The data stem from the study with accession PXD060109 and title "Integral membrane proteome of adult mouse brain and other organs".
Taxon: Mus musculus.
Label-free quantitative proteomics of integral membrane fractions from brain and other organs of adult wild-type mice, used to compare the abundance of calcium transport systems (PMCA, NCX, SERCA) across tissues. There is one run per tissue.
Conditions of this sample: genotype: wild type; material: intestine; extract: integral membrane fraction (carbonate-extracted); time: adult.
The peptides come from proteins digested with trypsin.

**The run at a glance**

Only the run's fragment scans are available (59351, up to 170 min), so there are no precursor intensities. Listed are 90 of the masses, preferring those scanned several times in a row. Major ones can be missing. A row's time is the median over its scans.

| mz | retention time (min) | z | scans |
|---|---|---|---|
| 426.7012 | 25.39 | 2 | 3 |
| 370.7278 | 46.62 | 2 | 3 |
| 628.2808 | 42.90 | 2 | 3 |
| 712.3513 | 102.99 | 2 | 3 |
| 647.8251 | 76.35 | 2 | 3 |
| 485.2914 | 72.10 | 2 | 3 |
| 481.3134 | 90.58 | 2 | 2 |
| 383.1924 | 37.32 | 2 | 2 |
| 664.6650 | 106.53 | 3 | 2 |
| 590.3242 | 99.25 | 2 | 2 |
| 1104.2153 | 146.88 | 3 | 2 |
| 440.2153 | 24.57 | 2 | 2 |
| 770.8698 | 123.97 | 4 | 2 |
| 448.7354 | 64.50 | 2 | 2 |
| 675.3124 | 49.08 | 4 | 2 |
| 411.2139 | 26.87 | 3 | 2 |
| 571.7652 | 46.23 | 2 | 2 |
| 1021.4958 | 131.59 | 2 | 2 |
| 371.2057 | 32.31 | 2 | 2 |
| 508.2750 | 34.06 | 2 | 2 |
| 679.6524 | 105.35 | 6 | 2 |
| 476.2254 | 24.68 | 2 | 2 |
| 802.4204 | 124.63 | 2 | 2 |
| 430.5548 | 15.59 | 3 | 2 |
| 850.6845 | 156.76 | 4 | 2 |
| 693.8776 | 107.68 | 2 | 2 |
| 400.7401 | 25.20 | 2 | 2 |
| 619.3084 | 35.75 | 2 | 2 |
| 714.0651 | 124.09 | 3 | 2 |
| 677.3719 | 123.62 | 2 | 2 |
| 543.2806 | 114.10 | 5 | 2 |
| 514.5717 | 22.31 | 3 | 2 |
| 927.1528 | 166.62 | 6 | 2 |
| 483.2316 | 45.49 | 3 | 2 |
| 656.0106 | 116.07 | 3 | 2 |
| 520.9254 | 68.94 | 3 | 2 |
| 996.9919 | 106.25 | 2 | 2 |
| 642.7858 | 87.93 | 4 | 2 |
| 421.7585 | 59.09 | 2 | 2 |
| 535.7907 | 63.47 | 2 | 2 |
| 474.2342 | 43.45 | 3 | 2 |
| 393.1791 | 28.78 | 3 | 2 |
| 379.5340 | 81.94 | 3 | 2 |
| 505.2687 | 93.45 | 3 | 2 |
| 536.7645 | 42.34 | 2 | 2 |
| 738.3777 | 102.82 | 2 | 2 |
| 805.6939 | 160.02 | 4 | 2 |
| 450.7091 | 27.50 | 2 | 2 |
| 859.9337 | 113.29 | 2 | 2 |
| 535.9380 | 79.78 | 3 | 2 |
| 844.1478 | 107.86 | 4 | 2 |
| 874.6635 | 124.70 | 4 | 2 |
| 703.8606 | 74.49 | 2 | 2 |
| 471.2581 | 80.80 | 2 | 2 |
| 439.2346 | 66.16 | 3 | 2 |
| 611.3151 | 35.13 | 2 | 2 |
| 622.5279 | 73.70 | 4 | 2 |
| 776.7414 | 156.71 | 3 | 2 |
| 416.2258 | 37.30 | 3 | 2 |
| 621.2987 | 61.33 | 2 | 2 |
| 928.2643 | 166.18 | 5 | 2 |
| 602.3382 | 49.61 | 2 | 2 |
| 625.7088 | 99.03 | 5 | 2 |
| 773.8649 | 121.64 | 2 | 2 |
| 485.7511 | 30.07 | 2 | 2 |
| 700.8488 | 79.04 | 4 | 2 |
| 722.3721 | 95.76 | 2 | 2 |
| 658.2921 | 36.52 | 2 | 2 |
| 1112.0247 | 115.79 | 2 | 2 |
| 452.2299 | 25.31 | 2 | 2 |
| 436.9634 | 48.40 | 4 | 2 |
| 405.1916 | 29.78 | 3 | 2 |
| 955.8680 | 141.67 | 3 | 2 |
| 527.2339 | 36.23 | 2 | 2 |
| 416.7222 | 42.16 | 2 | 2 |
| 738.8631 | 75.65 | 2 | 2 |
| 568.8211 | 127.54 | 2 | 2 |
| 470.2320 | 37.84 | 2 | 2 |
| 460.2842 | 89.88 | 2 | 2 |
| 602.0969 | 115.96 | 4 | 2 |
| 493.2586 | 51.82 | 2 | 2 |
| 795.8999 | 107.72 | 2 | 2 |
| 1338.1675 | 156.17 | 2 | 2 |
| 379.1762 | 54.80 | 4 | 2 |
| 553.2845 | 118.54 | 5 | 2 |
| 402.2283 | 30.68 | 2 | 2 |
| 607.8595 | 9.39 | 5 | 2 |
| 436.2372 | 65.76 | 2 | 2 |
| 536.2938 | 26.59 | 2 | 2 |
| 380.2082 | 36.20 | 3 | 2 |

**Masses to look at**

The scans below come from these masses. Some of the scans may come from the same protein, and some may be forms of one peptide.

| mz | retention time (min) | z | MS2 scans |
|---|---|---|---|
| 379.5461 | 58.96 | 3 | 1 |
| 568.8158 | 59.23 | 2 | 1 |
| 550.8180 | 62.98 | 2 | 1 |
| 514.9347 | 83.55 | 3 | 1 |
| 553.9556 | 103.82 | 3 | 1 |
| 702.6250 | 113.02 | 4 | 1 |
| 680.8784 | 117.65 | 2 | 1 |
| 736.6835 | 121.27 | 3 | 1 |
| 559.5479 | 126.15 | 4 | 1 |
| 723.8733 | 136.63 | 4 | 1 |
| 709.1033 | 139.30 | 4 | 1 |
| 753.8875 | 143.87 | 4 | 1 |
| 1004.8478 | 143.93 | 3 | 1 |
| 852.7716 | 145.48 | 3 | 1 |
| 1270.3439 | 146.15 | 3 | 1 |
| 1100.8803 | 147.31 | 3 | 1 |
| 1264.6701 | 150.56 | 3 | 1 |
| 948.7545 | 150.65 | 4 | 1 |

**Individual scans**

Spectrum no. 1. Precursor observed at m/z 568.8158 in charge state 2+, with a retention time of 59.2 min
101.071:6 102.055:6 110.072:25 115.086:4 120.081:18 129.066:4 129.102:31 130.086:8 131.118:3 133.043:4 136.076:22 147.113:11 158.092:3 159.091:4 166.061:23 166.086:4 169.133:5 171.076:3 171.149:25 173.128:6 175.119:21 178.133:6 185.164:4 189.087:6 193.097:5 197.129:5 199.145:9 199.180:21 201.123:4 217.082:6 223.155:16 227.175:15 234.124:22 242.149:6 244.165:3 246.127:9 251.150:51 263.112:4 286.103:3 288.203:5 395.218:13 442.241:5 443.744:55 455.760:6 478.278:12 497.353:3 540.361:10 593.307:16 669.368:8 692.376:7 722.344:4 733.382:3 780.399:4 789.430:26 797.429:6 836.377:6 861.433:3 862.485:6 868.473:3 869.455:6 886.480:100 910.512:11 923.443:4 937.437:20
Top hit: LHPPVTMVSR (prob. 99%)
From: Cytochrome P450, family 4, subfamily f, polypeptide 40 (Cyp4f40, G3UW81)
Explained peaks:
110.072,Imm-H
158.092,y1-NH3
169.133,internal PV-CO
173.128,internal VT-CO
175.119,y1
197.129,internal PV
201.123,internal VT
223.155,a2
251.150,b2
395.218,y7²⁺
443.744,y8²⁺
593.307,y5
692.376,y6
789.430,y7
868.473,y8-H2O
869.455,y8-NH3
886.480,y8

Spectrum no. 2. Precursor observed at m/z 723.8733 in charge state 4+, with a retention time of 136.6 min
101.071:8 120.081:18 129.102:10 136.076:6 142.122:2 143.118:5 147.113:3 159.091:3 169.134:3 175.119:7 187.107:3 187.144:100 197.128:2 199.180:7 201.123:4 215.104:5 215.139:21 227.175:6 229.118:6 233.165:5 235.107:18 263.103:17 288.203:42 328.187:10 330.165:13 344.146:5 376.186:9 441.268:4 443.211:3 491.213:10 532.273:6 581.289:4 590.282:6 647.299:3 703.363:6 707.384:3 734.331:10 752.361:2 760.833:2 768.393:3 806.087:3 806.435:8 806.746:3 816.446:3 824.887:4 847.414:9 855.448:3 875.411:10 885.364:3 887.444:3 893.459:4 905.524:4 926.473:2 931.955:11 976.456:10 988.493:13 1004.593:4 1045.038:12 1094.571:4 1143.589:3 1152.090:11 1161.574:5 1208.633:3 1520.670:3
Top hit: TLDFIDVLLLTKDEDGKELSDEDIR (prob. 99%)
From: Cytochrome P450, family 4, subfamily f, polypeptide 40 (Cyp4f40, G3UW81)
Explained peaks:
120.081,Imm-F
175.119,y1
187.107,internal DV-CO
187.144,a2
197.128,b2-H2O
199.180,internal LL-CO
201.123,internal LS
215.104,internal DV
215.139,b2
227.175,internal LL
229.118,internal LD
235.107,internal DF-CO
263.103,internal DF
288.203,y2
328.187,internal IDV
330.165,b3
376.186,internal LDF
441.268,internal IDVL
491.213,internal DFID
532.273,y4
581.289,y10²⁺
647.299,y5
734.331,y6
760.833,y13²⁺
768.393,y20³⁺
806.087,y21³⁺
824.887,y14²⁺
847.414,y7
875.411,y15²⁺
893.459,y23³⁺
931.955,y16²⁺
976.456,y8
988.493,y17²⁺
1045.038,y18²⁺
1094.571,y19²⁺
1152.090,y20²⁺
1161.574,y10
1208.633,y21²⁺
1520.670,y13

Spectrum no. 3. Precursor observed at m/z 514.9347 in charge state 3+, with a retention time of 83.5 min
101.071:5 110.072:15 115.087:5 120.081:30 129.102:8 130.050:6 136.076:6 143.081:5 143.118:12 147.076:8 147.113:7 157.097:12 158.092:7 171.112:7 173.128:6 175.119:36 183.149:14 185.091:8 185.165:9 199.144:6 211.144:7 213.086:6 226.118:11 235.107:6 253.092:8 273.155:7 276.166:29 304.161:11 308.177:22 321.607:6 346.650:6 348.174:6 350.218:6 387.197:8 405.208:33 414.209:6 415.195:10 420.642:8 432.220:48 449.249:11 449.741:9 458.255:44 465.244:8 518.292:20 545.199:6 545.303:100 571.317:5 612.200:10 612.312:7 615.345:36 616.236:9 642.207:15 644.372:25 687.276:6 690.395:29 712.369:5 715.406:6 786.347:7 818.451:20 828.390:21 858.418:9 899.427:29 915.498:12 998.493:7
Top hit: LVHDFTDAVIQER (prob. 99%)
From: Cytochrome P450, family 4, subfamily f, polypeptide 40 (Cyp4f40, G3UW81)
Explained peaks:
101.071,Imm-Q
110.072,Imm-H
120.081,Imm-F
143.118,internal AV-CO
158.092,y1-NH3
171.112,internal AV
175.119,y1
185.165,a2
253.092,internal HD
273.155,y4²⁺
304.161,y2
350.218,b3
414.209,y3-H2O
415.195,y3-NH3
432.220,y3
465.244,b4
545.303,y4
612.312,b5
644.372,y5
715.406,y6
828.390,b7
899.427,b8
998.493,b9

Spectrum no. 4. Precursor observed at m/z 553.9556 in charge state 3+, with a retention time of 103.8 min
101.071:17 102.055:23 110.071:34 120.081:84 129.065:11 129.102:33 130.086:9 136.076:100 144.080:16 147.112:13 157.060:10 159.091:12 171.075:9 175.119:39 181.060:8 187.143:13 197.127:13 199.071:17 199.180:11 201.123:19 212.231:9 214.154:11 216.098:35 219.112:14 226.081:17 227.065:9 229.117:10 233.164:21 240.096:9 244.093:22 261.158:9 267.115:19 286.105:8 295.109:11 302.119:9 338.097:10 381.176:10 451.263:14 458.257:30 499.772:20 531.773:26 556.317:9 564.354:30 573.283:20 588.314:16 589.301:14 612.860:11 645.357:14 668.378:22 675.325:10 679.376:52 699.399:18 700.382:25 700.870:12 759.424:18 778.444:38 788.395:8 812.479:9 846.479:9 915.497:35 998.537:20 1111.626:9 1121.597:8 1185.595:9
Top hit: NEQLLM[+15.9949]HVDLLYR (prob. 99%)
From: Cytochrome P450, family 4, subfamily f, polypeptide 40 (Cyp4f40, G3UW81)
Explained peaks:
101.071,Imm-Q
102.055,Imm-E
110.071,Imm-H
136.076,Imm-Y
175.119,y1
201.123,internal DL-CO
216.098,a2
226.081,b2-H2O
227.065,b2-NH3
229.117,internal DL
244.093,b2
451.263,y3
458.257,y7²⁺
499.772,y8-CH4SO²⁺
531.773,y8²⁺
556.317,y9-CH4SO²⁺
564.354,y4
588.314,y9²⁺
679.376,y5
778.444,y6
915.497,y7
998.537,y8-CH4SO
1111.626,y9-CH4SO

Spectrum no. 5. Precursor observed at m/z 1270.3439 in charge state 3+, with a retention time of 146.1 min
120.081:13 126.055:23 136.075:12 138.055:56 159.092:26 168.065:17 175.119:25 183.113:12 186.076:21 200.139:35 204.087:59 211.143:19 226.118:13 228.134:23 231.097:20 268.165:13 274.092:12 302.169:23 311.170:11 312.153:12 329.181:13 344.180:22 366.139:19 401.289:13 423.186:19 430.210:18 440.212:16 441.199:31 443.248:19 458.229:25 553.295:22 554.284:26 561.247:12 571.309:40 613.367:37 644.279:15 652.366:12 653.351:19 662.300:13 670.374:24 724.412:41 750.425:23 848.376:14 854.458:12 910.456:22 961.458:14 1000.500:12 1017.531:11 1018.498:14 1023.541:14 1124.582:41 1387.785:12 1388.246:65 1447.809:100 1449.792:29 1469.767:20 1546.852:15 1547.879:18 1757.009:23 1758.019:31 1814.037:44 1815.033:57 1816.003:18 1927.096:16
Top hit: QVTELVTTYPQGFMTWLGPIVPLITLC[+57.0215]HPDIIR (prob. 99%)
From: Cytochrome P450, family 4, subfamily f, polypeptide 40 (Cyp4f40, G3UW81)
Explained peaks:
120.081,Imm-F
136.075,Imm-Y
159.092,Imm-W
175.119,y1
200.139,a2
211.143,internal PI
226.118,internal PQ
228.134,b2
231.097,internal TE
268.165,internal LGP
302.169,internal VTT
311.170,b3-H2O
312.153,b3-NH3
329.181,b3
344.180,internal TEL
401.289,y3
430.210,internal PQGF
440.212,b4-H2O
441.199,b4-NH3
443.248,internal VTEL
458.229,b4
553.295,b5-H2O
554.284,b5-NH3
561.247,internal PQGFM
571.309,b5
613.367,y5
652.366,b6-H2O
653.351,b6-NH3
662.300,internal PQGFMT
670.374,b6
724.412,y12²⁺
750.425,y6
854.458,b8-H2O
910.456,y7
1017.531,b9-H2O
1018.498,b9-NH3
1023.541,y8
1124.582,y9
1447.809,y12
1546.852,y13
1757.009,y15
1758.019,y15+i
1814.037,y16
1815.033,y16+i
1927.096,y17

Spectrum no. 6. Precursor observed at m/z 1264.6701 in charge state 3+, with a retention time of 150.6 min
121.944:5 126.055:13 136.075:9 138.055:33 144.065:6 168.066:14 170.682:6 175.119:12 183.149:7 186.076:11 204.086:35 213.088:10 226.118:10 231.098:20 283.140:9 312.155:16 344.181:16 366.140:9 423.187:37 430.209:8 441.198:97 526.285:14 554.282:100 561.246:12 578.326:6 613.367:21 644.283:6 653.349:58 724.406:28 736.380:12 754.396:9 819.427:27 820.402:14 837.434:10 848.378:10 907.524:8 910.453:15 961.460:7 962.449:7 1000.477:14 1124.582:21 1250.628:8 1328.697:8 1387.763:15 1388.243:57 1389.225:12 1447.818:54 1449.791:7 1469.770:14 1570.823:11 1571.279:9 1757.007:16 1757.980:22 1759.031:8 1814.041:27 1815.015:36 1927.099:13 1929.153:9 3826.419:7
Against scan 5, this peptide measures about 17.02 Da lighter. The peaks in common include that scan's y5, y7, y9, y12, y12²⁺, y15, y16 and y17. Shifted by that mass: that scan's b3 to 312.155, b4 to 441.198, b5 to 554.282, b6 to 653.349.
Top hit: [-17.0265]-QVTELVTTYPQGFMTWLGPIVPLITLC[+57.0215]HPDIIR (prob. 90%)
From: Cytochrome P450, family 4, subfamily f, polypeptide 40 (Cyp4f40, G3UW81)
Explained peaks:
136.075,Imm-Y
175.119,y1
213.088,internal PD
226.118,internal PQ
231.098,internal TE
283.140,internal PQG
312.155,b3
344.181,internal TEL
423.187,b4-H2O
430.209,internal PQGF
441.198,b4
526.285,a5
554.282,b5
561.246,internal PQGFM
613.367,y5
653.349,b6
724.406,y12²⁺
736.380,b7-H2O
754.396,b7
837.434,b8-H2O
907.524,y16²⁺
910.453,y7
1124.582,y9
1387.763,y24²⁺
1447.818,y12
1757.007,y15
1814.041,y16
1927.099,y17

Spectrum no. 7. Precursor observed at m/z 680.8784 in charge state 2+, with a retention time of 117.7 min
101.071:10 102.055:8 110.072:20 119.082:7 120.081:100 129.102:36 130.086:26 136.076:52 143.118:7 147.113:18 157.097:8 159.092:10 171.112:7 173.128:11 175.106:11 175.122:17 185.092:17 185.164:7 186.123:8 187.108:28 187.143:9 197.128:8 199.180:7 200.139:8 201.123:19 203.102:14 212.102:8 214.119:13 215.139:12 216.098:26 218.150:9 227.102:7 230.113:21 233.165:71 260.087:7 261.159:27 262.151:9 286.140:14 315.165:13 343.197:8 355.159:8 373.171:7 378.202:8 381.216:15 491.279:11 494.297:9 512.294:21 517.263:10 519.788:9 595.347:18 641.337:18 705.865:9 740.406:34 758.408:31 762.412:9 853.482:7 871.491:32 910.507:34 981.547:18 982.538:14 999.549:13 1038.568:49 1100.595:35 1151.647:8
Top hit: FLTQLYTLYAK (prob. 99%)
From: Cytochrome P450, family 4, subfamily f, polypeptide 40 (Cyp4f40, G3UW81)
Explained peaks:
101.071,Imm-Q
120.081,Imm-F
129.102,y1-H2O
130.086,y1-NH3
136.076,Imm-Y
147.113,y1
187.143,internal LT-CO
197.128,internal LT-H2O
200.139,y2-H2O
201.123,y2-NH3
212.102,internal TQ-H2O
215.139,internal LT
218.150,y2
230.113,internal TQ
233.165,a2
261.159,b2
343.197,internal LTQ
378.202,internal LYT
381.216,y3
491.279,y8-H2O²⁺
494.297,y4
595.347,y5
758.408,y6
853.482,y7-H2O
871.491,y7
981.547,y8-H2O
999.549,y8
1100.595,y9

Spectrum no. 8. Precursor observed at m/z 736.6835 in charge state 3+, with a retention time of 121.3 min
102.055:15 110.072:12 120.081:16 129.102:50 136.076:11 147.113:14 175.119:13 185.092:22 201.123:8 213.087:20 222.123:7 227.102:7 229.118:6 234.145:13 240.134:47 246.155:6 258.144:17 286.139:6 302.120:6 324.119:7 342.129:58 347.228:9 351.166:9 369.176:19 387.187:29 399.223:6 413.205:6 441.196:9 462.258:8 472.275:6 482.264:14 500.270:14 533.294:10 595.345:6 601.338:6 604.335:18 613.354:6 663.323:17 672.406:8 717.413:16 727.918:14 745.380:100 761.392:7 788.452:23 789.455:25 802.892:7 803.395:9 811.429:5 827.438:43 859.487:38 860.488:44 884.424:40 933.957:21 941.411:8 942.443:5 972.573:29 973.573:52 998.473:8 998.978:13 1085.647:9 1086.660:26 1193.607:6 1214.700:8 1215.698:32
Top hit: DPEVYDPFRFDPENIQAR (prob. 99%)
From: Cytochrome P450, family 4, subfamily f, polypeptide 40 (Cyp4f40, G3UW81)
Explained peaks:
102.055,Imm-E
120.081,Imm-F
136.076,Imm-Y
175.119,y1
185.092,a2
213.087,b2
246.155,y2
324.119,b3-H2O
342.129,b3
413.205,a4
441.196,b4
601.338,y5
663.323,internal PFRFD
745.380,y12²⁺
802.892,y13²⁺
803.395,y13²⁺+i
827.438,y7
884.424,y14²⁺
933.957,y15²⁺
998.473,y16²⁺
998.978,y16²⁺+i
Another precursor seems to contribute: EKEILAAIAADLSK [z=2] - y1 147.113, y2 234.145, b2 258.144, y3 347.228, b3 387.187, y4 462.258, b4 500.270, y5 533.294, b5 613.354, y7 717.413, y8 788.452, y9 859.487, y10 972.573, y11 1085.647, y12 1214.700

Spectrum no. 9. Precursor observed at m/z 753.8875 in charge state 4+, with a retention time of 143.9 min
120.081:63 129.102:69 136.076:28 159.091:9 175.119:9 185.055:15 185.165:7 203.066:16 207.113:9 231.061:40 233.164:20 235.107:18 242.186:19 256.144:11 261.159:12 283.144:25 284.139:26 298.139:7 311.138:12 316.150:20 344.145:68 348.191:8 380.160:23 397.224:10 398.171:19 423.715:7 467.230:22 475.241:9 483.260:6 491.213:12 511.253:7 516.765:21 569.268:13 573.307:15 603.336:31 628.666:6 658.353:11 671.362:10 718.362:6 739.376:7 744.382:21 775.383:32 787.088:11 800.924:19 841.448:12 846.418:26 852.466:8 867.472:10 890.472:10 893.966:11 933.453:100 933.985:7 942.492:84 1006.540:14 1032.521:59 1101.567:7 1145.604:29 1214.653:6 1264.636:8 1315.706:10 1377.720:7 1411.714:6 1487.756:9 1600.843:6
Top hit: DDIFYSFLKPWLGDGLLVSAGDKWNR (prob. 99%)
From: Cytochrome P450, family 4, subfamily f, polypeptide 40 (Cyp4f40, G3UW81)
Explained peaks:
120.081,Imm-F
136.076,Imm-Y
159.091,Imm-W
175.119,y1
203.066,a2
207.113,internal SF-CO
231.061,b2
233.164,internal IF-CO
235.107,internal SF
242.186,internal LK
256.144,internal PW-CO
261.159,internal IF
283.144,internal FY-CO
284.139,internal PW
311.138,internal FY
316.150,a3
344.145,b3
348.191,internal SFL
380.160,internal FYS-H2O
397.224,internal PWL
398.171,internal FYS
423.715,y7²⁺
467.230,y8²⁺
475.241,y3
491.213,b4
511.253,internal IFYS
516.765,y9²⁺
569.268,internal PWLGD
573.307,y10²⁺
603.336,y4
628.666,y17³⁺
658.353,y12²⁺
671.362,y18³⁺
718.362,y5
744.382,y14²⁺
775.383,y6
787.088,y21³⁺
800.924,y15²⁺
841.448,y22³⁺
846.418,y7
890.472,y23³⁺
893.966,y16²⁺
933.453,y8
933.985,y17-NH3²⁺
942.492,y17²⁺
1006.540,y18²⁺
1032.521,y9
1145.604,y10
1315.706,y12
1487.756,y14
1600.843,y15

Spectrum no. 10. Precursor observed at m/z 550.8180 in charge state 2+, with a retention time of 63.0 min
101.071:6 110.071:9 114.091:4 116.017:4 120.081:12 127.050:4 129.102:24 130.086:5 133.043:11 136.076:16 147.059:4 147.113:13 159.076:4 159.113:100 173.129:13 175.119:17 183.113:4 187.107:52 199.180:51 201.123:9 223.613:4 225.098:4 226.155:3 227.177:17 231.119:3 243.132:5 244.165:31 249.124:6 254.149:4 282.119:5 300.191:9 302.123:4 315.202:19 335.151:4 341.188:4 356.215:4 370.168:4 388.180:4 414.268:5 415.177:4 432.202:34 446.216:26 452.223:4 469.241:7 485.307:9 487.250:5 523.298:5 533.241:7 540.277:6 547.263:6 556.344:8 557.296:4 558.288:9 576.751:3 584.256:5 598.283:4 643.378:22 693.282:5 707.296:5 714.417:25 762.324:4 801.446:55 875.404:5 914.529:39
Top hit: SVLSASAAVAPK (prob. 99%)
From: Cytochrome P450, family 4, subfamily f, polypeptide 40 (Cyp4f40, G3UW81)
Explained peaks:
129.102,y1-H2O
130.086,y1-NH3
147.113,y1
159.076,internal SA
159.113,a2
173.129,internal LS-CO
183.113,internal LS-H2O
187.107,b2
201.123,internal LS
226.155,y2-H2O
244.165,y2
300.191,b3
315.202,y3
414.268,y4
485.307,y5
556.344,y6
643.378,y7
714.417,y8
801.446,y9
914.529,y10

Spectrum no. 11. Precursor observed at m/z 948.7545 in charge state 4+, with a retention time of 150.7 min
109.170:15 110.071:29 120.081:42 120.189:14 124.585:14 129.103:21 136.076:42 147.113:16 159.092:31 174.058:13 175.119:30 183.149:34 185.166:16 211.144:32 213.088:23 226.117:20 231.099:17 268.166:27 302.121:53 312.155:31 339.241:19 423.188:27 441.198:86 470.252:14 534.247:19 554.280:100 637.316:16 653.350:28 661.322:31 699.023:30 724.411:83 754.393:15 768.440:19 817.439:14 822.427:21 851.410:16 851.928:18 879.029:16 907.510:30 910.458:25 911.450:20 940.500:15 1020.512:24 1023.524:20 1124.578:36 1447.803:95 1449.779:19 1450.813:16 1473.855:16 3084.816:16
The same neutral mass as scan 6, at another charge and at about the same time. Recurring here: scan 6's b6, b7, y1, y7, y9, y12, y12²⁺ and y16²⁺.
Top hit: [-17.0265]-QVTELVTTYPQGFMTWLGPIVPLITLC[+57.0215]HPDIIR (prob. 90%)
From: Cytochrome P450, family 4, subfamily f, polypeptide 40 (Cyp4f40, G3UW81)
Explained peaks:
110.071,Imm-H
120.081,Imm-F
136.076,Imm-Y
159.092,Imm-W
175.119,y1
183.149,internal PI-CO
211.144,internal PI
213.088,internal PD
226.117,internal PQ
231.099,internal TE
268.166,internal LGP
312.155,b3
423.188,b4-H2O
441.198,b4
554.280,b5
653.350,b6
724.411,y12²⁺
754.393,b7
907.510,y16²⁺
910.458,y7
1023.524,y8
1124.578,y9
1447.803,y12

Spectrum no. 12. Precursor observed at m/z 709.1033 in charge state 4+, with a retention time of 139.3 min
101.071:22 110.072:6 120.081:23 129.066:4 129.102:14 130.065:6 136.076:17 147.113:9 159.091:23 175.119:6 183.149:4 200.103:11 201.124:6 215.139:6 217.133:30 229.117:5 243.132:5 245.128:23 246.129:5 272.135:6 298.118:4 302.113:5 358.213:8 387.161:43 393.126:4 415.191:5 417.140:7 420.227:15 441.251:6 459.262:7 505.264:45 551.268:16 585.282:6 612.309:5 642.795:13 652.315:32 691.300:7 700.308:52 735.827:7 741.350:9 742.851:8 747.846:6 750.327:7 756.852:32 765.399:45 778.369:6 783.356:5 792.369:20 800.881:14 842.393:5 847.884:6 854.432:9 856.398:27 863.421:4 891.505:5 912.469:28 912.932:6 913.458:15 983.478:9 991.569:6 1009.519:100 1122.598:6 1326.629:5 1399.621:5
Top hit: DRDPKEIEWDDLAQLPFLTMC[+57.0215]IK (prob. 99%)
From: Cytochrome P450, family 4, subfamily f, polypeptide 40 (Cyp4f40, G3UW81)
Explained peaks:
101.071,Imm-Q
120.081,Imm-F
129.102,y1-H2O
147.113,y1
159.091,Imm-W
200.103,internal AQ
201.124,internal DL-CO
215.139,internal LT
217.133,internal PF-CO
229.117,internal DL
243.132,internal EI
245.128,internal PF
272.135,b2
302.113,internal WD
358.213,internal LPF
387.161,b3
393.126,internal TMC[+57.0215]
417.140,internal WDD
420.227,y3
459.262,internal PFLT
505.264,y8²⁺
551.268,y4
585.282,b9²⁺
612.309,b5
642.795,b10²⁺
652.315,y5
691.300,b11-H2O²⁺
700.308,b11²⁺
741.350,b6
747.846,b12-H2O²⁺
750.327,internal PFLTMC[+57.0215]
756.852,b12²⁺
765.399,y6
792.369,b13²⁺
847.884,b14-NH3²⁺
854.432,b7
856.398,b14²⁺
912.469,y7
912.932,b15²⁺
983.478,b8
1009.519,y8
1122.598,y9
1399.621,b11

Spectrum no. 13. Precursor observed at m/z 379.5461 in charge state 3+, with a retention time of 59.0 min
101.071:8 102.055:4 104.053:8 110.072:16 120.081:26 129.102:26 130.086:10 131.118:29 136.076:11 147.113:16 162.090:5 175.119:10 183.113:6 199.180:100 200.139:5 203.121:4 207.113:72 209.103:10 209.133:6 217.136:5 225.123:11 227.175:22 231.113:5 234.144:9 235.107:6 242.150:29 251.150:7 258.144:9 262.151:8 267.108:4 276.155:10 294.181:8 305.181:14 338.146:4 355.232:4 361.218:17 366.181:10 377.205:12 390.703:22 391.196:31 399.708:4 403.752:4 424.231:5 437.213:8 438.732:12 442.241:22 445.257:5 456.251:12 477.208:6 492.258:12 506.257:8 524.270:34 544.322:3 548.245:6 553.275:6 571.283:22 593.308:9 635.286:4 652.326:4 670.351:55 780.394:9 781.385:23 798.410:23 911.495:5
Same neutral mass as scan 1, in a different charge state and at about the same time. Recurring here: scan 1's b2, y1 and y5.
Top hit: LHPPVTMVSR (prob. 90%)
From: Cytochrome P450, family 4, subfamily f, polypeptide 40 (Cyp4f40, G3UW81)
Explained peaks:
104.053,Imm-M
110.072,Imm-H
175.119,y1
251.150,b2
262.151,y2
361.218,y3
445.257,b4
492.258,y4
544.322,b5
593.308,y5

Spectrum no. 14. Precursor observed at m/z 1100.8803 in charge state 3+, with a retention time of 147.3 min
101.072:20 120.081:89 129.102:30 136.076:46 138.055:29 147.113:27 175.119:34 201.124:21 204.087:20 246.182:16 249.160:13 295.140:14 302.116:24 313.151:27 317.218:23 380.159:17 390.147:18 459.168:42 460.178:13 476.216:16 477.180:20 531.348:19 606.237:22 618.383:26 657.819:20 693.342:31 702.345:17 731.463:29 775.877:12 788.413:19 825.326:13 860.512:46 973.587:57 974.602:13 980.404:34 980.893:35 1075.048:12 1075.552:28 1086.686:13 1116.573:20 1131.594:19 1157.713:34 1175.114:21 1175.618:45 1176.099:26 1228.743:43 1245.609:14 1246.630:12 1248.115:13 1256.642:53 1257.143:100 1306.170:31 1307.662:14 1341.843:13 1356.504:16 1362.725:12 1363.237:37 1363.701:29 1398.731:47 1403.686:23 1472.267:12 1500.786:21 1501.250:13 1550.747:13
Top hit: C[+39.9949]VFSFNSNC[+57.0215]QEKPSQYIAAILELSTLAVK (prob. 70%)
From: Cytochrome P450, family 4, subfamily f, polypeptide 40 (Cyp4f40, G3UW81), if the peptide is right
Explained peaks:
101.072,Imm-Q
120.081,Imm-F
129.102,y1-H2O
136.076,Imm-Y
147.113,y1
246.182,y2
295.140,internal PSQ-H2O
313.151,internal PSQ
317.218,y3
390.147,b3
459.168,b4-H2O
476.216,internal PSQY
477.180,b4
531.348,y5
606.237,b5-H2O
618.383,y6
731.463,y7
825.326,b7
860.512,y8
973.587,y9
980.404,b16²⁺
1086.686,y10
1157.713,y11
1228.743,y12
1341.843,y13
1356.504,b11

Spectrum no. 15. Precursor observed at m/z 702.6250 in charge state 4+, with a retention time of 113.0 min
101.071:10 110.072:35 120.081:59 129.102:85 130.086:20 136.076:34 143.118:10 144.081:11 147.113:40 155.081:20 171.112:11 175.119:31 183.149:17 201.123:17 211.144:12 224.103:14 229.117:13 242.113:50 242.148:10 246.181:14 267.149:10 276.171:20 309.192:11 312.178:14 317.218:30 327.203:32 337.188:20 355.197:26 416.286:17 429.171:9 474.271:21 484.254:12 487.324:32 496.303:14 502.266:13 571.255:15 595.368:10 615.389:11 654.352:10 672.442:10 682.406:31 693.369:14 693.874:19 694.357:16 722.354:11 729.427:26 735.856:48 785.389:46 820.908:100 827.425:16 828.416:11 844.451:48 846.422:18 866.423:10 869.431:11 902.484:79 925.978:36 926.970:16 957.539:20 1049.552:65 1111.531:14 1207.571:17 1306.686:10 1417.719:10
Top hit: ASFKPAEDLC[+57.0215]TLHVAPILDNQAVAVK (prob. 99%)
From: Podocalyxin (Podxl, Q9R0M4)
Explained peaks:
101.071,Imm-Q
110.072,Imm-H
120.081,Imm-F
129.102,y1-H2O
130.086,y1-NH3
147.113,y1
242.148,internal AVA
246.181,y2
317.218,y3
416.286,y4
429.171,internal DNQA
487.324,y5
615.389,y6
729.427,y7
735.856,b13²⁺
785.389,b14²⁺
820.908,b15²⁺
827.425,y8-NH3
844.451,y8
869.431,b16²⁺
925.978,b17²⁺
957.539,y9

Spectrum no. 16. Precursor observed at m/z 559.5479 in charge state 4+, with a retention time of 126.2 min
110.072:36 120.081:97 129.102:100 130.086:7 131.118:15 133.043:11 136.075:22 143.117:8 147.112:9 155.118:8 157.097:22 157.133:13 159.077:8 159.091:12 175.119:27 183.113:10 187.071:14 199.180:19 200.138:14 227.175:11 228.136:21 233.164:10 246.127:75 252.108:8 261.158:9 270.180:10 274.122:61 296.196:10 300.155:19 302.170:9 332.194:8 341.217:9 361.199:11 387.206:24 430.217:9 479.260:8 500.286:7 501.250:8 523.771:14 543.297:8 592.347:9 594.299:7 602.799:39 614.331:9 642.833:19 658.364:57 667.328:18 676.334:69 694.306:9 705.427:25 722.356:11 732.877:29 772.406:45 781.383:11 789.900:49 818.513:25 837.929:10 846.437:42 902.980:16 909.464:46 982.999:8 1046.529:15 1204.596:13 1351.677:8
Top hit: GVIC[+57.0215]IINIFGTHHNPTVWR isolated at M+1 (prob. 99%)
From: Cytochrome P450, family 4, subfamily f, polypeptide 40 (Cyp4f40, G3UW81)
Explained peaks:
110.072,Imm-H
120.081,Imm-F
129.102,a2
133.043,Imm-C(cam)
157.097,b2
159.077,internal GT
159.091,Imm-W
175.119,y1
199.180,internal II-CO
200.138,internal IN-CO
227.175,internal II
228.136,internal IN
233.164,internal IF-CO
246.127,internal IC[+57.0215]-CO
252.108,internal HN
261.158,internal IF
270.180,b3
274.122,internal IC[+57.0215]
341.217,internal IIN
361.199,y2
387.206,internal IC[+57.0215]I
430.217,b4
500.286,internal IC[+57.0215]II
501.250,internal C[+57.0215]IIN
523.771,y8²⁺
543.297,b5
594.299,y10-NH3²⁺
602.799,y10²⁺
658.364,y5
667.328,y11-H2O²⁺
676.334,y11²⁺
732.877,y12²⁺
772.406,y6
781.383,y13-NH3²⁺
789.900,y13²⁺
837.929,y14-NH3²⁺
846.437,y14²⁺
902.980,y15²⁺
909.464,y7
982.999,y16²⁺
1046.529,y8
1204.596,y10
1351.677,y11

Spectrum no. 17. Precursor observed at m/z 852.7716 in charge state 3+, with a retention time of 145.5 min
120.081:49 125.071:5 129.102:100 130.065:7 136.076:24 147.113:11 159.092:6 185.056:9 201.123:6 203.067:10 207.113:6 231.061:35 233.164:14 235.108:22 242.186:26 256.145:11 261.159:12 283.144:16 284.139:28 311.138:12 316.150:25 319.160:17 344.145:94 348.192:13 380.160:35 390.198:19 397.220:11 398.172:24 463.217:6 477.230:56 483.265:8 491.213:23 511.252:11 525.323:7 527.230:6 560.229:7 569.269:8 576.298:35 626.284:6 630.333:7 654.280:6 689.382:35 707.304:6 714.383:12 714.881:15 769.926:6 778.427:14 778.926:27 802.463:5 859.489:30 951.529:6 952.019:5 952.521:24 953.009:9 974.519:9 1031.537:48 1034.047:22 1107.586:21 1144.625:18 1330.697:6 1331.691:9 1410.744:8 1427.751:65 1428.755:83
Compared with scan 9, the neutral mass is about 456.23 Da lighter. Recurring here: scan 9's b2, b3 and b4. Shifted by that mass: that scan's y4 to 147.113 (y1 here), y6 to 319.160 (y3 here), y7 to 390.198 (y4 here), y8 to 477.230 (y5 here), y9 to 576.298 (y6 here).
Top hit: DDIFYSFLKPWLGDGLLVSAGDK (prob. 99%)
From: Cytochrome P450, family 4, subfamily f, polypeptide 40 (Cyp4f40, G3UW81)
Explained peaks:
120.081,Imm-F
129.102,y1-H2O
136.076,Imm-Y
147.113,y1
159.092,Imm-W
203.067,a2
207.113,internal SF-CO
231.061,b2
233.164,internal IF-CO
235.108,internal SF
242.186,internal LK
256.145,internal PW-CO
261.159,internal IF
283.144,internal FY-CO
284.139,internal PW
311.138,internal FY
316.150,a3
319.160,y3
344.145,b3
348.192,internal SFL
380.160,internal FYS-H2O
390.198,y4
397.220,internal PWL
398.172,internal FYS
463.217,a4
477.230,y5
491.213,b4
511.252,internal IFYS
569.269,internal PWLGD
576.298,y6
626.284,a5
654.280,b5
689.382,y7
714.383,y14²⁺
714.881,y14²⁺+i
778.427,y15²⁺
802.463,y8
859.489,y9
952.019,y18²⁺
974.519,y10
1031.537,y11
1144.625,y12
1330.697,y13
1331.691,y13+i
1427.751,y14
1428.755,y14+i

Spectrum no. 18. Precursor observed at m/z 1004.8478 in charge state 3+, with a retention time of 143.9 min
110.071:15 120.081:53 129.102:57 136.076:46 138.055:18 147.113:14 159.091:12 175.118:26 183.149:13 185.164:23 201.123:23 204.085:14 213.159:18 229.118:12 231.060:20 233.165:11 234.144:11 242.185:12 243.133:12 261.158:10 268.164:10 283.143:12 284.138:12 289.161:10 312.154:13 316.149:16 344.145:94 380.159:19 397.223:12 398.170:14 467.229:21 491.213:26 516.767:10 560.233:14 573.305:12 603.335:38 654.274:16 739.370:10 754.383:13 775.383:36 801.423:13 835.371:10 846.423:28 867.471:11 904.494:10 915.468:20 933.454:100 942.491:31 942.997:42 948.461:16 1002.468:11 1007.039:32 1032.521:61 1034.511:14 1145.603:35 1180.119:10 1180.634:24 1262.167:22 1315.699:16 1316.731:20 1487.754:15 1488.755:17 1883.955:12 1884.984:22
The same neutral mass as scan 9, at another charge and at about the same time. The peaks in common include that scan's y8²⁺, y9, y9²⁺, y10, y10²⁺, y12, y14 and y17²⁺.
Top hit: DDIFYSFLKPWLGDGLLVSAGDKWNR (prob. 99%)
From: Cytochrome P450, family 4, subfamily f, polypeptide 40 (Cyp4f40, G3UW81)
Explained peaks:
120.081,Imm-F
136.076,Imm-Y
159.091,Imm-W
175.118,y1
185.164,internal LV-CO
201.123,internal DI-CO
213.159,internal LV
229.118,internal DI
231.060,b2
233.165,internal IF-CO
242.185,internal LK
261.158,internal IF
284.138,internal PW
289.161,y2
316.149,a3
344.145,b3
380.159,internal FYS-H2O
397.223,internal PWL
398.170,internal FYS
467.229,y8²⁺
491.213,b4
516.767,y9²⁺
573.305,y10²⁺
603.335,y4
654.274,b5
754.383,b12-H2O²⁺
775.383,y6
846.423,y7
933.454,y8
942.491,y17²⁺
942.997,y17²⁺+i
1032.521,y9
1145.603,y10
1180.119,y21²⁺
1315.699,y12
1487.754,y14
1488.755,y14+i
1883.955,y17

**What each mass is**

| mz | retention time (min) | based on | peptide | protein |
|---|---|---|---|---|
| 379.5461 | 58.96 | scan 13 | LHPPVTMVSR | Cyp4f40 |
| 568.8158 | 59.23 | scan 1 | LHPPVTMVSR | Cyp4f40 |
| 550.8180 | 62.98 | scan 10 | SVLSASAAVAPK | Cyp4f40 |
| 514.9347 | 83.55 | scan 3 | LVHDFTDAVIQER | Cyp4f40 |
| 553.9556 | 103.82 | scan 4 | NEQLLM[+15.9949]HVDLLYR | Cyp4f40 |
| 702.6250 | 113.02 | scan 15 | ASFKPAEDLC[+57.0215]TLHVAPILDNQAVAVK | Podxl |
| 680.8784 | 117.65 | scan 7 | FLTQLYTLYAK | Cyp4f40 |
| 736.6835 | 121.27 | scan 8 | DPEVYDPFRFDPENIQAR | Cyp4f40 |
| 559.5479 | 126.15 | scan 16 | GVIC[+57.0215]IINIFGTHHNPTVWR isolated at M+1 | Cyp4f40 |
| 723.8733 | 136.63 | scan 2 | TLDFIDVLLLTKDEDGKELSDEDIR | Cyp4f40 |
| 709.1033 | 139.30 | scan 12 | DRDPKEIEWDDLAQLPFLTMC[+57.0215]IK | Cyp4f40 |
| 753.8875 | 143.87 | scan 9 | DDIFYSFLKPWLGDGLLVSAGDKWNR | Cyp4f40 |
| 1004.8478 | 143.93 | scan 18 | DDIFYSFLKPWLGDGLLVSAGDKWNR | Cyp4f40 |
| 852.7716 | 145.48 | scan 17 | DDIFYSFLKPWLGDGLLVSAGDK | Cyp4f40 |
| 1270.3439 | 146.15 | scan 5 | QVTELVTTYPQGFMTWLGPIVPLITLC[+57.0215]HPDIIR | Cyp4f40 |
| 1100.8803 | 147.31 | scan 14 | C[+39.9949]VFSFNSNC[+57.0215]QEKPSQYIAAILELSTLAVK (uncertain) | Cyp4f40, if the peptide is right |
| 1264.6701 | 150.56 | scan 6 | [-17.0265]-QVTELVTTYPQGFMTWLGPIVPLITLC[+57.0215]HPDIIR | Cyp4f40 |
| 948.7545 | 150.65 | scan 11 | [-17.0265]-QVTELVTTYPQGFMTWLGPIVPLITLC[+57.0215]HPDIIR | Cyp4f40 |

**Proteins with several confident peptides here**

- Scans 1, 2, 3, 4, 5, 6, 7, 8, 9, 10, 11, 12, 13, 16, 17 and 18: 12 peptides of Cytochrome P450, family 4, subfamily f, polypeptide 40 (Cyp4f40, G3UW81). These scans cover residues 34-44, 76-146, 236-248, 262-274, 295-319, 364-386, 391-400 and 417-453 of its 524 residues. Scan 14 may belong here too.